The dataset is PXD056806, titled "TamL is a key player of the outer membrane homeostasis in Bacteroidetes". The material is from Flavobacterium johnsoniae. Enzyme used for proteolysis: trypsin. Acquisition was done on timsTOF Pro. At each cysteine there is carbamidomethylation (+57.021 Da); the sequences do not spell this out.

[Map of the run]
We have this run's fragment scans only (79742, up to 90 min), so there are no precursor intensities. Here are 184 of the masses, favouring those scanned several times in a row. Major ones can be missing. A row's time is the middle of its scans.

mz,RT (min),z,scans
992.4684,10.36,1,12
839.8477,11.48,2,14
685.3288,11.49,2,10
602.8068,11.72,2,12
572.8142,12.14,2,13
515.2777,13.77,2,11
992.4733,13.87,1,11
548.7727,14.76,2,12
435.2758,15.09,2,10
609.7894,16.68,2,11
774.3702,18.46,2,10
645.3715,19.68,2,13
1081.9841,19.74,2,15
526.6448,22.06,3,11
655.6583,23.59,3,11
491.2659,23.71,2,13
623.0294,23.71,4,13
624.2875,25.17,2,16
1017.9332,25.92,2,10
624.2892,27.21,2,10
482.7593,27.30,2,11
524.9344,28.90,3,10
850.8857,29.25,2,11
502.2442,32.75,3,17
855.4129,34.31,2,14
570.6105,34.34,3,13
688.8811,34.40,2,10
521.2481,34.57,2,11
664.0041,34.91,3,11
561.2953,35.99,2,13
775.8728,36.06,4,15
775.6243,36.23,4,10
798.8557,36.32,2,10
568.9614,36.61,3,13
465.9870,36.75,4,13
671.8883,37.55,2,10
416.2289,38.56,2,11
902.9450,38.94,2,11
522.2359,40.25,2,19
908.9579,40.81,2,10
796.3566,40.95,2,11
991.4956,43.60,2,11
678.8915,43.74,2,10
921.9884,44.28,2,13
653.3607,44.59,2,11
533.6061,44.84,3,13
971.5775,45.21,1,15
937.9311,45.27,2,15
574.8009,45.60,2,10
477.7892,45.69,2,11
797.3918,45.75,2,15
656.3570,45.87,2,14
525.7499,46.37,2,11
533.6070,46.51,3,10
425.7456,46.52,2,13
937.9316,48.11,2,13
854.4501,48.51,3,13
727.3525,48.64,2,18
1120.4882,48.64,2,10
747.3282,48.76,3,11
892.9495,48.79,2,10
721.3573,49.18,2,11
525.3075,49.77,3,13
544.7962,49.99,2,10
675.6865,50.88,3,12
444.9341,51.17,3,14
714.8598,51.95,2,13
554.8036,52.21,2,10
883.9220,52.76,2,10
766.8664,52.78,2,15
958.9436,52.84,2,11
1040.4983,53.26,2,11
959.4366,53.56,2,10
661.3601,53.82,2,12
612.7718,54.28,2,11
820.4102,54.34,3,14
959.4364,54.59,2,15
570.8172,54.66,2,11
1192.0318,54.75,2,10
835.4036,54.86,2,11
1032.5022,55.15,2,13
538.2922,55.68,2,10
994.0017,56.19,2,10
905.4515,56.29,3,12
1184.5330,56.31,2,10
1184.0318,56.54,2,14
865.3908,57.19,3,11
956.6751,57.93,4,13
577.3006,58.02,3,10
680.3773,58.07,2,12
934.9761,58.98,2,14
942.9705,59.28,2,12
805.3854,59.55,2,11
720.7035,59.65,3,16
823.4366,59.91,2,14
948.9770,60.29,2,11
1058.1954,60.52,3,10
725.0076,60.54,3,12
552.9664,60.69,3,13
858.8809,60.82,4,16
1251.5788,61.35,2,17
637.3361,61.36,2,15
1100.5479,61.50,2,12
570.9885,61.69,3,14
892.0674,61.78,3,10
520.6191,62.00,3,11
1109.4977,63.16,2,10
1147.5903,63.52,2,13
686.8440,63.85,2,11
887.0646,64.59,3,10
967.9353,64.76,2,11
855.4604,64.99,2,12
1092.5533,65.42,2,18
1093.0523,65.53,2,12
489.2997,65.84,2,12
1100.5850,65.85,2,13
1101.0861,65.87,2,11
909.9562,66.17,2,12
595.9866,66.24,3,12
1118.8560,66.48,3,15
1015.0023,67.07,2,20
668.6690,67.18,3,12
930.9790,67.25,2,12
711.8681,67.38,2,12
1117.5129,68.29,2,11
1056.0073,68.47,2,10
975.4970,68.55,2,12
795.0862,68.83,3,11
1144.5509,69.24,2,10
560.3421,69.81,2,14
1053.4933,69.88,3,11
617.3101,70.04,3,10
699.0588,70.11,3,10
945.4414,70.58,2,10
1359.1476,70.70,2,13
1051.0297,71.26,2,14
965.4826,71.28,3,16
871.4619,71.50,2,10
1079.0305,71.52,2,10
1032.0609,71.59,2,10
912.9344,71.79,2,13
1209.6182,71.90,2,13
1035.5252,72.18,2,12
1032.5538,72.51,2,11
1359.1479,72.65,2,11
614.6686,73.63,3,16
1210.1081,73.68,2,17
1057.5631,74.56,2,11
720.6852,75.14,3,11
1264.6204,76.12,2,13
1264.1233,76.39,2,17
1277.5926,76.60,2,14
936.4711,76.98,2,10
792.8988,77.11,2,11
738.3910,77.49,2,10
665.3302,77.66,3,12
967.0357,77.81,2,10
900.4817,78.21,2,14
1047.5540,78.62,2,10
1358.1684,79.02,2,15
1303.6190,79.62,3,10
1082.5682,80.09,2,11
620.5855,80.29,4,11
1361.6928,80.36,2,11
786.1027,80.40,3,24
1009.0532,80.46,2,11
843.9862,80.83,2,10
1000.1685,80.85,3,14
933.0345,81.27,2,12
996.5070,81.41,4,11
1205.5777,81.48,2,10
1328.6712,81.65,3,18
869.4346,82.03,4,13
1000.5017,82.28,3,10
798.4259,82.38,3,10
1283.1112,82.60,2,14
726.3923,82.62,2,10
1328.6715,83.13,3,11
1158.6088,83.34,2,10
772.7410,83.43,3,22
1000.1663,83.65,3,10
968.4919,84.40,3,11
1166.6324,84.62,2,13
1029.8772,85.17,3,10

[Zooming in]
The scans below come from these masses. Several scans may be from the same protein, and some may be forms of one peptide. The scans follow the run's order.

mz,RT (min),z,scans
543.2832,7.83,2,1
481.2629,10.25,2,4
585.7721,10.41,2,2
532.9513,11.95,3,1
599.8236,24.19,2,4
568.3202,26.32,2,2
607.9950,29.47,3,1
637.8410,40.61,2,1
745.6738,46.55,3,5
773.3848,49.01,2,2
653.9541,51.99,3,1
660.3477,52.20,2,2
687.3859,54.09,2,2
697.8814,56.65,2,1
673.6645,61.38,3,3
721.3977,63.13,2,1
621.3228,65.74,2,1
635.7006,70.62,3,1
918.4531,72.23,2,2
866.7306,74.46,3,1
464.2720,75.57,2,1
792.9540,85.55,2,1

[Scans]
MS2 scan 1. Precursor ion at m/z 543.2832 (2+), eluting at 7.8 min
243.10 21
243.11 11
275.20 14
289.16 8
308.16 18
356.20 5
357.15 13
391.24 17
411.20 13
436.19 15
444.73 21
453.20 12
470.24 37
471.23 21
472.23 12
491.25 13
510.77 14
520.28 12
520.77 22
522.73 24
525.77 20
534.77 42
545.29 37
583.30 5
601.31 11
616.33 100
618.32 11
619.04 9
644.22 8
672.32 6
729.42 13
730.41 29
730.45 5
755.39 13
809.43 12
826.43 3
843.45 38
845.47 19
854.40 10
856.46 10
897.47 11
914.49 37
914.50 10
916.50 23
Best match: NGANLPEDKK, probability 90%
Protein: Peptidase family M3 Oligopeptidase A (Fjoh_0429, A5FMU9)
Annotated peaks: b(3) (243.11); int(GANL) (356.20); b(4) (357.15); b(5)-NH3 (453.20); b(5) (470.24); precursor-NH3 2+ (534.77); y(5) (616.33); y(6) (729.42); y(7)-NH3 (826.43); y(7) (843.45); y(8)-NH3 (897.47); y(8) (914.49)

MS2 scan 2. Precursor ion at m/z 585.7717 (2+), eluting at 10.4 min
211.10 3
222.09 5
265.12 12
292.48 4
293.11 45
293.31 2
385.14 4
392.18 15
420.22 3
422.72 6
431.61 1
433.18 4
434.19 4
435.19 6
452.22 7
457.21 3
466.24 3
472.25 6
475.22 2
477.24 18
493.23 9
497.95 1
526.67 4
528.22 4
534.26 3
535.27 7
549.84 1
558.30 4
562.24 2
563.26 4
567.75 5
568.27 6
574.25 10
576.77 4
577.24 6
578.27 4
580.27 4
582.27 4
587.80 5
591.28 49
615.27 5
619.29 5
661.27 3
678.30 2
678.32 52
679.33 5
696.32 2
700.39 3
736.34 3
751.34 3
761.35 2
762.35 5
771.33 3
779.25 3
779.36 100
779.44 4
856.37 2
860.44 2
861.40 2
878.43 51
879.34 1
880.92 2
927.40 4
Best match: unknown

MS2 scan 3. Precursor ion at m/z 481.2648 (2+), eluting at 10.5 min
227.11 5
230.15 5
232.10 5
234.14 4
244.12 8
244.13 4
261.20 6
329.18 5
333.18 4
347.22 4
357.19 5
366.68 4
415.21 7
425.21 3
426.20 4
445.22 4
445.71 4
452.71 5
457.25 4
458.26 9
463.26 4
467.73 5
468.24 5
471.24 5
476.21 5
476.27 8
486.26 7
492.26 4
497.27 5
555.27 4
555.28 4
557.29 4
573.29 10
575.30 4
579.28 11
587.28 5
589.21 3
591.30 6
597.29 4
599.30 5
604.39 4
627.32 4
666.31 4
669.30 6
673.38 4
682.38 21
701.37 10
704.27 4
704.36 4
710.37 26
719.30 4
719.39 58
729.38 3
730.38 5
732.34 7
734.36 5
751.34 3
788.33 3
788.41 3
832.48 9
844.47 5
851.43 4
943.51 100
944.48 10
Best match: EIDKELSK, probability 90% / EIKDELSK, probability 5%
The peaks leave doubt about the order of one residue pair.
Protein: Peptidase family M3 Oligopeptidase A (Fjoh_0429, A5FMU9)
Annotated peaks for the leading candidate: y(2) (234.14); y(4)-H2O (458.26); b(4)-H2O (468.24); y(4) (476.27); b(4) (486.26); b(5)-H2O (597.29); b(6)-H2O (710.37); y(6) (719.39); y(7) (832.48)

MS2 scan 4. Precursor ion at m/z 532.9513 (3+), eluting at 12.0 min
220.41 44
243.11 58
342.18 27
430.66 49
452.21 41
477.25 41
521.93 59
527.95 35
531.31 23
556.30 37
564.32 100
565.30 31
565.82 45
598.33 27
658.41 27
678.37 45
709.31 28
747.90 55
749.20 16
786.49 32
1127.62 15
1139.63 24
Best match: NGANLPEDKKNQLR, probability 90%
Protein: Peptidase family M3 Oligopeptidase A (Fjoh_0429, A5FMU9)
Annotated peaks: b(3) (243.11); y(9) 2+ (564.32); int(PEDKK) (598.33); y(5) (658.41); y(6) (786.49); y(9) (1127.62)

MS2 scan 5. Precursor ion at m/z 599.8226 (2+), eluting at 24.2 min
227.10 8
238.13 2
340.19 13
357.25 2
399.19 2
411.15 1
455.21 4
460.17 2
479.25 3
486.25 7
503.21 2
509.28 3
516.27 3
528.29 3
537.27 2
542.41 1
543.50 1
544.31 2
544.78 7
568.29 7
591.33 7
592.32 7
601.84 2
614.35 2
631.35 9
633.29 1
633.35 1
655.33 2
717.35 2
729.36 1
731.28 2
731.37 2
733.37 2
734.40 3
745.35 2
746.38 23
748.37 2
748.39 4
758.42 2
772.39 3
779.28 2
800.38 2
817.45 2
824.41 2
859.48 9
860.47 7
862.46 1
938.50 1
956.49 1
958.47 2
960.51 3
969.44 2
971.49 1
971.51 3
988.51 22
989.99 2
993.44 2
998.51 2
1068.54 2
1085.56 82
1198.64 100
Best match: LPELDSSGRPK, probability 99%
Protein: Hydrogenase (NiFe) small subunit HydA (Fjoh_3906, A5FD04)
Annotated peaks: int(PE) (227.10); b(3) (340.19); y(9)-NH3 2+ (486.25); y(5) (544.31); b(5) (568.29); y(6) (631.35); b(6) (655.33); y(7)-NH3 (729.36); y(7) (746.38); y(8) (859.48); y(9)-NH3 (971.49); y(9) (988.51); y(10)-NH3 (1068.54); y(10) (1085.56); precursor (1198.64)

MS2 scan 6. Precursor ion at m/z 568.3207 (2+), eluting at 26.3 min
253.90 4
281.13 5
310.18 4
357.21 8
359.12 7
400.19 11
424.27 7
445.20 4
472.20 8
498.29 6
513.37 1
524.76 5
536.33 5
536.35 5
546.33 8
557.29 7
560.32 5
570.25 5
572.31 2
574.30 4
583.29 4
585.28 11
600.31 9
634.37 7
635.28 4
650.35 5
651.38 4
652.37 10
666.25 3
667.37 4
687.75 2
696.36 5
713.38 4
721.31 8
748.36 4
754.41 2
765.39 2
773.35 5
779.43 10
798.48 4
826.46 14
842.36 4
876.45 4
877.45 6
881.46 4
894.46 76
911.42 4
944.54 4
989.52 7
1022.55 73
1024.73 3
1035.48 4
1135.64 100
Best match: IKDQDLIYK, probability 99%
Protein: Uncharacterized protein (SAMN05444388_101899, A0A1M5HKM5)
Annotated peaks: y(2) (310.18); b(3) (357.21); int(DQDL) (472.20); y(4) (536.35); a(5) (572.31); b(5) (600.31); y(5) (651.38); b(6)-NH3 (696.36); b(6) (713.38); y(6) (779.43); a(7) (798.48); b(7) (826.46); y(7)-H2O (876.45); y(7)-NH3 (877.45); y(7) (894.46); b(8) (989.52); y(8) (1022.55); precursor (1135.64)

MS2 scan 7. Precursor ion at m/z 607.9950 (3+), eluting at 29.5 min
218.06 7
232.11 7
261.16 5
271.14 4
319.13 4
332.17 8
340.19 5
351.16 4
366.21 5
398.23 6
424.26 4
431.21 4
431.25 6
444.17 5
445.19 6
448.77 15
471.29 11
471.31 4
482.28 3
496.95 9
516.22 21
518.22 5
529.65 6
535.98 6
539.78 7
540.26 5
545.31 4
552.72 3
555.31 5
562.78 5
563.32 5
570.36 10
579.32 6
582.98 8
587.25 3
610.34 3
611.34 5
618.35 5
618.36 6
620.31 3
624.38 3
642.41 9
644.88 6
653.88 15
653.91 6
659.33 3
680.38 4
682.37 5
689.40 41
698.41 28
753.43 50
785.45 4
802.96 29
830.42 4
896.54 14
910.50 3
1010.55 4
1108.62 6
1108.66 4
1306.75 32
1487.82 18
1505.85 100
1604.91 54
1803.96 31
Best match: GCVQAAKPNPTGAVPINK, probability 99%
Protein: Hydrogenase (NiFe) small subunit HydA (Fjoh_3906, A5FD04)
Annotated peaks: b(2) (218.06); y(2) (261.16); int(VPIN) (424.26); b(4) (445.19); y(9) 2+ (448.77); y(4) (471.29); b(5) (516.22); y(11)-H2O 2+ (545.31); b(11) 2+ (562.78); y(5) (570.36); y(12) 2+ (618.36); y(6)-NH3 (624.38); y(13)-H2O 2+ (644.88); y(13) 2+ (653.88); y(14)-H2O 2+ (680.38); y(14) 2+ (689.40); y(7) (698.41); y(15) 2+ (753.43); y(16) 2+ (802.96); y(10) (1010.55); y(13) (1306.75); y(15)-H2O (1487.82); y(15) (1505.85); y(16) (1604.91)

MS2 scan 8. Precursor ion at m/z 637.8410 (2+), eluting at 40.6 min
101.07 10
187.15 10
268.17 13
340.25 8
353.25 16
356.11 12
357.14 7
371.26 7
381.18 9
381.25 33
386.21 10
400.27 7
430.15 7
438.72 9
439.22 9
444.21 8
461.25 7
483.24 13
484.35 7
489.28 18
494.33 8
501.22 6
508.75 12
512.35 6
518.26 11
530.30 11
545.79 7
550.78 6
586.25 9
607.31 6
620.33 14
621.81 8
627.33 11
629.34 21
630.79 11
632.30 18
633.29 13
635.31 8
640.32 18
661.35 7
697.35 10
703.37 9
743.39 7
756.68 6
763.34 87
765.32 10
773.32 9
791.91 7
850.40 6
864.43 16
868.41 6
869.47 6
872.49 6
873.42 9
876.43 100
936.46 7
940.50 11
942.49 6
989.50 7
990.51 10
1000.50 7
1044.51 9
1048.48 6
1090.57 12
Best match: IATIIMNQENK, probability 99%
Protein: Candidate beta-glycosidase Glycoside hydrolase family 30 (Fjoh_1563, A5FJM1)
Annotated peaks: imm(Q) (101.07); b(3)-H2O (268.17); b(4)-H2O (381.25); y(7) 2+ (438.72); y(7) 2+ M+1 (439.22); a(5) (484.35); b(5)-H2O (494.33); y(4)-NH3 (501.22); b(5) (512.35); y(4) (518.26); y(9) 2+ (545.79); y(5) (632.30); y(6) (763.34); y(7) (876.43); y(8) (989.50); y(9) (1090.57)

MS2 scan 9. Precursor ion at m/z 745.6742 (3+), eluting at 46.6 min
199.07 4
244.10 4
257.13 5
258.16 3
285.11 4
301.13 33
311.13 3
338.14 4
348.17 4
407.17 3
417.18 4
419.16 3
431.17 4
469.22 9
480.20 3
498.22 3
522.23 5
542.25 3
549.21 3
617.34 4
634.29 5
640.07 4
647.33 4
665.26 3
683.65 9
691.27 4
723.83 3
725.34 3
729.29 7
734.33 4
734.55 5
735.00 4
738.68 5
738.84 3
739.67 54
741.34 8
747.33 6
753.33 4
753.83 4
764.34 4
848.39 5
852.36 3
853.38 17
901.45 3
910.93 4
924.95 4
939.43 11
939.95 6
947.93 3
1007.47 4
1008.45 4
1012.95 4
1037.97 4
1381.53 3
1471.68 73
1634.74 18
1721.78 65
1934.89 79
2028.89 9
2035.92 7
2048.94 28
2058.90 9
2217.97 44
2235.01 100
Best match: WNGGVSYPIQSGHGCIGCSAK, probability 90%
Protein: Hydrogenase (NiFe) small subunit HydA (Fjoh_3906, A5FD04)
Annotated peaks: b(2) (301.13); y(5) (522.23); y(20) 3+ (683.65); precursor-H2O 3+ (739.67); b(7) (764.34); b(16)-H2O 2+ (848.39); y(8) (852.36); y(17) 2+ (910.93); y(18) 2+ (939.43); y(14) (1471.68); y(15) (1634.74); y(16) (1721.78); y(19) (1934.89); y(20) (2048.94); precursor (2235.01)

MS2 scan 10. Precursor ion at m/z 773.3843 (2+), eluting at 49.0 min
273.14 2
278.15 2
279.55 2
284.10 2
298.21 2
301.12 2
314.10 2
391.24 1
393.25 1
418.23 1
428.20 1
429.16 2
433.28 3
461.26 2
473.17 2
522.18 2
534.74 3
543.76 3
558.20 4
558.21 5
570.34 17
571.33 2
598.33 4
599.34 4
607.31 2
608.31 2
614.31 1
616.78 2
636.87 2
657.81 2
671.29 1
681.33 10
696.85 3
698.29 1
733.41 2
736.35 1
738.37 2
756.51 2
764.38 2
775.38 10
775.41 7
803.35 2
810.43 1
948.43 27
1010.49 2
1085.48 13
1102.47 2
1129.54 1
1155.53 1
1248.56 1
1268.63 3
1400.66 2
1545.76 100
Best match: AILYHPDESEIMK, probability 99%
Protein: 8-oxo-dGTP pyrophosphatase MutT, NUDIX family (SAMN05444388_105352, A0A1M5PFA8)
Annotated peaks: y(2) (278.15); y(3) (391.24); y(9)-NH3 2+ (534.74); a(5) (570.34); b(5) (598.33); y(5) (607.31); int(PDESEI) (671.29); y(11) 2+ (681.33); y(6) (736.35); precursor-H2O 2+ (764.38); b(7) (810.43); y(8) (948.43); y(9) (1085.48); b(10) (1155.53); y(10) (1248.56); b(11) (1268.63); precursor (1545.76)

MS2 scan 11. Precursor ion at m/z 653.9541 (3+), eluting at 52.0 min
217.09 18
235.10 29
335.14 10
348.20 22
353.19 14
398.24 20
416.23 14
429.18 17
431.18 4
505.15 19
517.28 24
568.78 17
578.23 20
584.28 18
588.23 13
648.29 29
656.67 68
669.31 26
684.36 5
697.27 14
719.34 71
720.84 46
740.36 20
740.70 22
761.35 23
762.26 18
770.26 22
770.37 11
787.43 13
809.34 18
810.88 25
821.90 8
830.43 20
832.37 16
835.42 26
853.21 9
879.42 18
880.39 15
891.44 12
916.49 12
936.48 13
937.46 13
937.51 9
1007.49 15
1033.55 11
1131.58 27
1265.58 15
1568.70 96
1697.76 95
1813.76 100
Best match: FDEMTAEEKADMFNGPK, probability 99%
Protein: Aminopeptidase (SAMN05444388_101787, A0A1M6Q3V5)
Annotated peaks: int(TAEE) (431.18); y(10) 2+ (568.78); precursor-NH3 3+ (648.29); y(13) 2+ (719.34); y(8) (879.42); y(9) (1007.49); y(11) (1265.58); y(14) (1568.70); y(15) (1697.76); b(16) (1813.76)

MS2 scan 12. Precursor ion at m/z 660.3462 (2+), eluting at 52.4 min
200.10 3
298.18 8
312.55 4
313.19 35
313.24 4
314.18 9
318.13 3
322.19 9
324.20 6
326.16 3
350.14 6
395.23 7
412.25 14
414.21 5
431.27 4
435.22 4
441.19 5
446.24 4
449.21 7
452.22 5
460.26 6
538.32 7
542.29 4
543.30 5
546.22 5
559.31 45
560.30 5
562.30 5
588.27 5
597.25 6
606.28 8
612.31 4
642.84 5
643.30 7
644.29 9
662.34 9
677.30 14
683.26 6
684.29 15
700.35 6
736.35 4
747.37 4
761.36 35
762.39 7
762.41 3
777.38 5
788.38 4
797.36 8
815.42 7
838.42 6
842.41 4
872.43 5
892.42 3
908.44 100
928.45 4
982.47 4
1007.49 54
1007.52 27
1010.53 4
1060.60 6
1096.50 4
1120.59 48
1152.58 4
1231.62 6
Best match: AQLVFSDPEVSK, probability 90%
Protein: Candidate beta-glycosidase Glycoside hydrolase family 30 (Fjoh_1563, A5FJM1)
Annotated peaks: b(2) (200.10); b(3) (313.19); int(FSD) (350.14); b(4)-NH3 (395.23); b(4) (412.25); int(VFSD) (449.21); b(5)-NH3 (542.29); y(5) (559.31); y(7) (761.36); y(8) (908.44); y(9) (1007.52); y(10) (1120.59); y(11)-NH3 (1231.62)

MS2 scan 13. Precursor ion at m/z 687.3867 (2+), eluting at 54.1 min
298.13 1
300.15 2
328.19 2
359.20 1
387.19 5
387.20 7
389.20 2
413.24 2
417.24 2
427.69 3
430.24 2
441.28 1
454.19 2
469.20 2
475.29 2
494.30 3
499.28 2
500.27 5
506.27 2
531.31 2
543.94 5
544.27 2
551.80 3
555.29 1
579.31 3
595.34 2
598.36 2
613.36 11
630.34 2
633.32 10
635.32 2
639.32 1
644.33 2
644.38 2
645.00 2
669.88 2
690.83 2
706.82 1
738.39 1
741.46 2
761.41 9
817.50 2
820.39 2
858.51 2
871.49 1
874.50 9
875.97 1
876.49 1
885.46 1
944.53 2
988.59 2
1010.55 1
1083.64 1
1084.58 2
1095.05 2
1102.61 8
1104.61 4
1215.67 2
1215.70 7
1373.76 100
Best match: SAIDILKESAAGAK, probability 65% / SALDILKESAAGAK, probability 25%
The sequence fits with Ile and with Leu.
Protein: Hydrogenase (NiFe) small subunit HydA (Fjoh_3906, A5FD04)
Annotated peaks for the leading candidate: b(4) (387.19); int(AIDI) (413.24); y(10) 2+ (494.30); b(5) (500.27); b(10)-NH3 2+ (506.27); y(11) 2+ (551.80); b(6)-H2O (595.34); b(6) (613.36); y(7) (633.32); b(7) (741.46); y(8) (761.41); y(9) (874.50); b(10)-H2O (1010.55); y(11)-H2O (1084.58); y(11) (1102.61); y(12) (1215.70); precursor (1373.76)

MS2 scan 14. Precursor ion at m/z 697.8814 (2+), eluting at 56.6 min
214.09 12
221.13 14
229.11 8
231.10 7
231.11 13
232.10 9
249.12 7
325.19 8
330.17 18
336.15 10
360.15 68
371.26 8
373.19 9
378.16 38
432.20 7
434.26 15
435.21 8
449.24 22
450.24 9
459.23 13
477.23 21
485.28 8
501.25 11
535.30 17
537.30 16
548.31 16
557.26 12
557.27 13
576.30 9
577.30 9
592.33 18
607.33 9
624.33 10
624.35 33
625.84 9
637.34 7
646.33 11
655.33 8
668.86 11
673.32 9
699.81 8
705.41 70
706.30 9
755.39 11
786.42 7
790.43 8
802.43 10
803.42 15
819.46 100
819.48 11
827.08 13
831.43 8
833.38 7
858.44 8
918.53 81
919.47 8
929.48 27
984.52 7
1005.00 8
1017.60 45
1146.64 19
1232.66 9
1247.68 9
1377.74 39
Best match: FTEVVNLGTTSVK, probability 99%
Protein: Aminopeptidase (SAMN05444388_101787, A0A1M6Q3V5)
Annotated peaks: a(2) (221.13); int(TE) (231.10); b(2)-H2O (231.11); b(2) (249.12); int(TEV) (330.17); b(3)-H2O (360.15); b(3) (378.16); y(4) (434.26); a(4) (449.24); b(4)-H2O (459.23); b(4) (477.23); y(5) (535.30); a(5) (548.31); b(5) (576.30); y(6) (592.33); y(12) 2+ (624.35); b(6)-NH3 (673.32); y(7) (705.41); b(7)-NH3 (786.42); y(8)-NH3 (802.43); b(7) (803.42); y(8) (819.46); y(9) (918.53); y(10) (1017.60); y(11) (1146.64); y(12) (1247.68)

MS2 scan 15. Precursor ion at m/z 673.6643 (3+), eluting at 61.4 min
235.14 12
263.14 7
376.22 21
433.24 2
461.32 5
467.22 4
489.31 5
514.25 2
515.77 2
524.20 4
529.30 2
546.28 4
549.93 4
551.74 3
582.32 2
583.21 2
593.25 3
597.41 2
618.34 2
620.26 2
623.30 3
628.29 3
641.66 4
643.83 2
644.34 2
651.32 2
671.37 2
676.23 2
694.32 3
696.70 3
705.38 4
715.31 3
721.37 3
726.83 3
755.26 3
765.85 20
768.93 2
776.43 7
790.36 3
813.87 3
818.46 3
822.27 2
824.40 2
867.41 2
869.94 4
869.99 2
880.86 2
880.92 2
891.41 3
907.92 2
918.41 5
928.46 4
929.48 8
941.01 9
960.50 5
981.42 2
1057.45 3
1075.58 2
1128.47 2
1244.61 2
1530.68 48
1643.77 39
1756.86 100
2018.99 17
Best match: YVLLGDDSQHDPVLYER, probability 90%
Protein: Phosphatidate phosphatase APP1 catalytic domain-containing protein (Fjoh_1861, A5FIS0)
Annotated peaks: a(2) (235.14); b(2) (263.14); b(3) (376.22); a(4) (461.32); y(3) (467.22); b(4) (489.31); y(13) 2+ (765.85); y(6) (776.43); y(14)-NH3 2+ (813.87); y(16) 2+ (928.46); y(13) (1530.68); y(14) (1643.77); y(15) (1756.86); precursor (2018.99)

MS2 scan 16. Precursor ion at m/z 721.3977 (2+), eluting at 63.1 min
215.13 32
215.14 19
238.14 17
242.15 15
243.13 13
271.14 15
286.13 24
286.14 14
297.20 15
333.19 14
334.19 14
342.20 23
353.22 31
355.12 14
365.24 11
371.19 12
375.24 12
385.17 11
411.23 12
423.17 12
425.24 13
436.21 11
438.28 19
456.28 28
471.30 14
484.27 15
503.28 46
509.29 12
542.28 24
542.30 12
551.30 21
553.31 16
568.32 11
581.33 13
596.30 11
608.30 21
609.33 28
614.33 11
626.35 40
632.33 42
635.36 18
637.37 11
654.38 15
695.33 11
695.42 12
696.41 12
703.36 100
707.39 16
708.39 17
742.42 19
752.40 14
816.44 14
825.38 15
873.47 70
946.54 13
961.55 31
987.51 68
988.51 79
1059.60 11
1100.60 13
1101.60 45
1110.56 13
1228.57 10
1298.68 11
Best match: ELVLNGIAEENIK, probability 99%
Protein: Uncharacterized protein (SAMN05444388_104105, A0A1M5MAK4)
Annotated peaks: a(2) (215.14); int(GIA) (242.15); b(3) (342.20); int(GIAE) (371.19); y(4) (503.28); y(10)-NH3 2+ (542.28); b(6)-NH3 (609.33); b(6) (626.35); y(5) (632.33); y(6) (703.36); y(7) (816.44); y(8) (873.47); y(9) (987.51); y(9) M+1 (988.51); y(10) (1100.60)

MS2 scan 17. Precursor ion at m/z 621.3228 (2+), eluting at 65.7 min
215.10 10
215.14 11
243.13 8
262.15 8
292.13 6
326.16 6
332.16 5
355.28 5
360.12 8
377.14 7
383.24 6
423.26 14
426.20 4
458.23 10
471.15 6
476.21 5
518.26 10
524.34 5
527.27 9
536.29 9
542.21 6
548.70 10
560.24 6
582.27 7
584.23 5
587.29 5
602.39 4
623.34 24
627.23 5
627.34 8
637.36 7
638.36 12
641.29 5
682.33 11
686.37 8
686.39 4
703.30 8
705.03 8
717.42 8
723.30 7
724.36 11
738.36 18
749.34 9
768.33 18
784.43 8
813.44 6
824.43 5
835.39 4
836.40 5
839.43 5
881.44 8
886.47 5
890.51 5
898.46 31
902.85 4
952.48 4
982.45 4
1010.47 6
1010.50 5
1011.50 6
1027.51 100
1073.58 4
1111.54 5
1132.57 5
Best match: TIENFDVYLK, probability 99%
Protein: Phosphatidate phosphatase APP1 catalytic domain-containing protein (Fjoh_1861, A5FIS0)
Annotated peaks: b(2) (215.14); y(3) (423.26); b(4) (458.23); b(5)-H2O (587.29); y(5) (637.36); b(6)-NH3 (703.30); y(6) (784.43); y(7)-NH3 (881.44); y(7) (898.46); b(8) (982.45); y(8)-NH3 (1010.47); y(8) (1027.51)

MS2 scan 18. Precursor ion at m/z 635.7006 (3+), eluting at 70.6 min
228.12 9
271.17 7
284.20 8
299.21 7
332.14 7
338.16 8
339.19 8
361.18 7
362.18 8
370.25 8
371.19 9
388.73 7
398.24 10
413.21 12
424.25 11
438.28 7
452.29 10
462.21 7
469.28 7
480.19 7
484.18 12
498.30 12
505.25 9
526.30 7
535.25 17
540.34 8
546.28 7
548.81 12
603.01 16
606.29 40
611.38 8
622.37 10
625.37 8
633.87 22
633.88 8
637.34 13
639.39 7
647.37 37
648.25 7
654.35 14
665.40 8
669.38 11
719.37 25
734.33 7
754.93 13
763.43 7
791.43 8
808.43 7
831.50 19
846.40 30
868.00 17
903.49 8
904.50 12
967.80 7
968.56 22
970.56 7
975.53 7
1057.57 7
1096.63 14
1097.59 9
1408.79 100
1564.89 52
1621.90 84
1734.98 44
Best match: VALGGVAAGIGAHAILSNVSK, probability 99%
Protein: Hydrogenase (NiFe) small subunit HydA (Fjoh_3906, A5FD04)
Annotated peaks: b(3) (284.20); a(5) (370.25); b(5) (398.24); y(11) 2+ (548.81); y(13) 2+ (633.87); b(8) (639.39); y(6) (647.37); y(14) 2+ (669.38); y(8) (831.50); y(19) 2+ (868.00); y(9) (968.56); y(11) (1096.63); y(15) (1408.79); y(17) (1564.89); y(18) (1621.90); y(19) (1734.98)
Probably co-isolated: VVDSSGMGIPGAIIASSDAR, charge 3, m/z 634.99; its peaks: y(5) (535.25); y(6) (606.29); y(7) (719.37); y(9) (903.49); y(11) (1057.57)

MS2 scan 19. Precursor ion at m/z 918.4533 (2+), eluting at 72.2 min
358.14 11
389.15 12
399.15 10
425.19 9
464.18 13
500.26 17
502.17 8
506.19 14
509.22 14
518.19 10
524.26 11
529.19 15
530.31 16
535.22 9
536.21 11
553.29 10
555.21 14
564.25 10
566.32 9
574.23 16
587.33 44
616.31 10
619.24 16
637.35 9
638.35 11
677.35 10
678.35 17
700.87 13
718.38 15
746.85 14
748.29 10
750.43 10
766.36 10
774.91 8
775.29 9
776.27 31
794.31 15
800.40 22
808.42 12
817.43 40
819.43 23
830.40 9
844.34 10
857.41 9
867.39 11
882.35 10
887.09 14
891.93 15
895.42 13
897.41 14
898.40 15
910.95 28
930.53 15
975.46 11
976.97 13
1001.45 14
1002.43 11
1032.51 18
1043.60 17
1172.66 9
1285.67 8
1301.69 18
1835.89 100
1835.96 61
Best match: GYANEEELIVMGHVFK, probability 99%
Protein: Phosphatidate phosphatase APP1 catalytic domain-containing protein (Fjoh_1861, A5FIS0)
Annotated peaks: b(4)-NH3 (389.15); b(5)-NH3 (518.19); y(4) (530.31); b(5) (535.22); y(5) (587.33); y(6) (718.38); b(7)-H2O (775.29); b(7)-NH3 (776.27); y(7)-NH3 (800.40); y(14) 2+ (808.42); y(7) (817.43); y(8) (930.53); b(9)-H2O (1001.45); b(9)-NH3 (1002.43); y(9) (1043.60); y(10) (1172.66); y(11) (1301.69)

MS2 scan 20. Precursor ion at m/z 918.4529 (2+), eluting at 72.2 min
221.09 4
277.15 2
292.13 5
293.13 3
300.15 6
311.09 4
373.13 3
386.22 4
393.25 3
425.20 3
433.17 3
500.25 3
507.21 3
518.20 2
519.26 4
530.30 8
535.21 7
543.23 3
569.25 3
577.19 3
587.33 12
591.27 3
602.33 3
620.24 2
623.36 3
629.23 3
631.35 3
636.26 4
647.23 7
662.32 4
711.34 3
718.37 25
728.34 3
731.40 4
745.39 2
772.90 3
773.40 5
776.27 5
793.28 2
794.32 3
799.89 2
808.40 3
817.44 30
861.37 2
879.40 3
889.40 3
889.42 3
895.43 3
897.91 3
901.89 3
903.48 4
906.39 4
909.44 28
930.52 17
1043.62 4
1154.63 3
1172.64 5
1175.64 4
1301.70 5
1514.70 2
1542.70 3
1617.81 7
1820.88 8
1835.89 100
The same precursor as scan 19 and at about the same time. Recurring here: that scan's y(5), y(6), y(7), y(8), y(9), y(10), y(11) and y(14) 2+.
Best match: GYANEEELIVMGHVFK, probability 99%
Protein: Phosphatidate phosphatase APP1 catalytic domain-containing protein (Fjoh_1861, A5FIS0)
Annotated peaks: b(2) (221.09); y(2)-NH3 (277.15); b(3) (292.13); int(NEE) (373.13); y(3) (393.25); int(VMGH) (425.20); y(4) (530.30); b(5) (535.21); y(5) (587.33); b(6)-NH3 (647.23); y(6) (718.37); y(13) 2+ (772.90); y(13) 2+ M+1 (773.40); b(7)-NH3 (776.27); y(14)-NH3 2+ (799.89); y(14) 2+ (808.40); y(7) (817.44); b(8) (906.39); precursor-H2O 2+ (909.44); y(8) (930.52); y(9) (1043.62); y(10)-H2O (1154.63); y(10) (1172.64); y(11) (1301.70); b(14) (1542.70); precursor (1835.89)

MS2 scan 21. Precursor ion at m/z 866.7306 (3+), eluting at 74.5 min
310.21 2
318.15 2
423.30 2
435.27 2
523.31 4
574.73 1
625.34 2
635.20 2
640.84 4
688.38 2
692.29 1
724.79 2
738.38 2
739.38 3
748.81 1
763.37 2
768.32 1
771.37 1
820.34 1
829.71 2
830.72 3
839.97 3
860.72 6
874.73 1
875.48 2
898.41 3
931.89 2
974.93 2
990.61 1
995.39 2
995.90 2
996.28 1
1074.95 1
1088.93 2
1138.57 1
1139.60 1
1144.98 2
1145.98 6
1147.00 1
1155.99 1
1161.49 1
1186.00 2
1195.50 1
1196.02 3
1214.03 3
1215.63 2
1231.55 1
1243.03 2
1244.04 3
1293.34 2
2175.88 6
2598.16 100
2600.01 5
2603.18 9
Best match: LPVIWEHFQECTCCSESFIR, probability 90%
Protein: Hydrogenase (NiFe) small subunit HydA (Fjoh_3906, A5FD04)
Annotated peaks: b(3) (310.21); b(4) (423.30); y(3) (435.27); y(11) 2+ (724.79); y(6) (738.38); precursor-H2O 3+ (860.72); b(7) (875.48); y(7) (898.41); y(15) 2+ (995.39); y(17) 2+ (1144.98); b(18)-H2O 2+ (1147.00); b(18) 2+ (1155.99); y(18)-NH3 2+ (1186.00); y(19) 2+ (1243.03); y(16) (2175.88); precursor (2598.16)

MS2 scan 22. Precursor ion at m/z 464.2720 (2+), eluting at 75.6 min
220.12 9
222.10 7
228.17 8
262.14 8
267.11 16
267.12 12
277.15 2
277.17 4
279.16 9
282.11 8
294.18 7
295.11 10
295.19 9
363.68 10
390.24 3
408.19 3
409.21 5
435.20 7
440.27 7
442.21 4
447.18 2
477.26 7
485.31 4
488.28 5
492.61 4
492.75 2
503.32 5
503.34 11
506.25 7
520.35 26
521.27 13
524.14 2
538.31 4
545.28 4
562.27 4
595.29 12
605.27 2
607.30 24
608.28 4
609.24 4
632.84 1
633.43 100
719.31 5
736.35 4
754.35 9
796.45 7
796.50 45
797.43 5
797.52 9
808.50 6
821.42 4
Best match: MYILLFK, probability 98%
Protein: Phosphatidate phosphatase APP1 catalytic domain-containing protein (Fjoh_1861, A5FIS0)
Annotated peaks: a(2) (267.12); y(2) (294.18); b(2) (295.11); y(3)-NH3 (390.24); b(3) (408.19); y(4)-NH3 (503.32); y(4) (520.35); b(4) (521.27); y(5) (633.43); y(6) (796.50)

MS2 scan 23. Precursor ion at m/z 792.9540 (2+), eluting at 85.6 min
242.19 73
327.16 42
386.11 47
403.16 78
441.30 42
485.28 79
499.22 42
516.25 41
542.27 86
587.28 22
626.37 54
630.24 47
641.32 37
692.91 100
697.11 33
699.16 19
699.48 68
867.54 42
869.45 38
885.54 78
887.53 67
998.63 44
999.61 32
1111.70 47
Best match: AEMAALIEGVLAAVVK, probability 90%
Protein: Aminopeptidase (SAMN05444388_101787, A0A1M6Q3V5)
Annotated peaks: b(4) (403.16); b(6) (587.28); y(14) 2+ (692.91); y(7) (699.48); y(9)-H2O (867.54); y(9) (885.54); y(10) (998.63); y(11) (1111.70)

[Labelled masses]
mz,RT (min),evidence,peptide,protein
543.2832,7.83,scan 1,NGANLPEDKK,Peptidase family M3 Oligopeptidase A (A5FMU9)
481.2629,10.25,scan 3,EIDKELSK,Peptidase family M3 Oligopeptidase A (A5FMU9)
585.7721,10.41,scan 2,no label,-
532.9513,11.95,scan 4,NGANLPEDKKNQLR,Peptidase family M3 Oligopeptidase A (A5FMU9)
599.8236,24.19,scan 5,LPELDSSGRPK,Hydrogenase (NiFe) small subunit HydA (A5FD04)
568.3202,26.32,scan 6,IKDQDLIYK,Uncharacterized protein (A0A1M5HKM5)
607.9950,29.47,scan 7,GCVQAAKPNPTGAVPINK,Hydrogenase (NiFe) small subunit HydA (A5FD04)
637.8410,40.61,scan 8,IATIIMNQENK,Candidate beta-glycosidase Glycoside hydrolase family 30 (A5FJM1)
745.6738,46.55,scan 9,WNGGVSYPIQSGHGCIGCSAK,Hydrogenase (NiFe) small subunit HydA (A5FD04)
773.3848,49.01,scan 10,AILYHPDESEIMK,"8-oxo-dGTP pyrophosphatase MutT, NUDIX family (A0A1M5PFA8)"
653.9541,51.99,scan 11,FDEMTAEEKADMFNGPK,Aminopeptidase (A0A1M6Q3V5)
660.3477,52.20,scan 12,AQLVFSDPEVSK,Candidate beta-glycosidase Glycoside hydrolase family 30 (A5FJM1)
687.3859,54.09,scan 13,SAIDILKESAAGAK (I or L uncertain),Hydrogenase (NiFe) small subunit HydA (A5FD04)
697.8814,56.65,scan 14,FTEVVNLGTTSVK,Aminopeptidase (A0A1M6Q3V5)
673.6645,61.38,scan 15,YVLLGDDSQHDPVLYER,Phosphatidate phosphatase APP1 catalytic domain-containing protein (A5FIS0)
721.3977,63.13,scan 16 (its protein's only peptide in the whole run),ELVLNGIAEENIK,Uncharacterized protein (A0A1M5MAK4) (rests on one peptide)
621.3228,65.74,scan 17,TIENFDVYLK,Phosphatidate phosphatase APP1 catalytic domain-containing protein (A5FIS0)
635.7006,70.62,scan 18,VALGGVAAGIGAHAILSNVSK,Hydrogenase (NiFe) small subunit HydA (A5FD04)
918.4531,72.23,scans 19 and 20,GYANEEELIVMGHVFK,Phosphatidate phosphatase APP1 catalytic domain-containing protein (A5FIS0)
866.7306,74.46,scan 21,LPVIWEHFQECTCCSESFIR,Hydrogenase (NiFe) small subunit HydA (A5FD04)
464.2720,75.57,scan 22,MYILLFK,Phosphatidate phosphatase APP1 catalytic domain-containing protein (A5FIS0)
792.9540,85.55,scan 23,AEMAALIEGVLAAVVK,Aminopeptidase (A0A1M6Q3V5)

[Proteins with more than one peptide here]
- Scans 1, 3 and 4: 3 peptides of Peptidase family M3 Oligopeptidase A (Fjoh_0429, A5FMU9). These scans cover residues 143-164 of its 675 residues.
- Scans 5, 7, 9, 13, 18 and 21: 6 peptides of Hydrogenase (NiFe) small subunit HydA (Fjoh_3906, A5FD04). These scans cover residues 56-75, 143-156, 168-185, 218-228, 284-304 and 334-354 of its 375 residues.
- Scans 8 and 12: 2 peptides of Candidate beta-glycosidase Glycoside hydrolase family 30 (Fjoh_1563, A5FJM1). These scans cover residues 288-299 and 450-460 of its 487 residues.
- Scans 11, 14 and 23: 3 peptides of Aminopeptidase (SAMN05444388_101787, A0A1M6Q3V5). These scans cover residues 46-58, 152-167 and 295-311 of its 398 residues.
- Scans 15, 17, 19, 20 and 22: 4 peptides of Phosphatidate phosphatase APP1 catalytic domain-containing protein (Fjoh_1861, A5FIS0). These scans cover residues 10-25, 51-60, 140-146 and 245-261 of its 320 residues.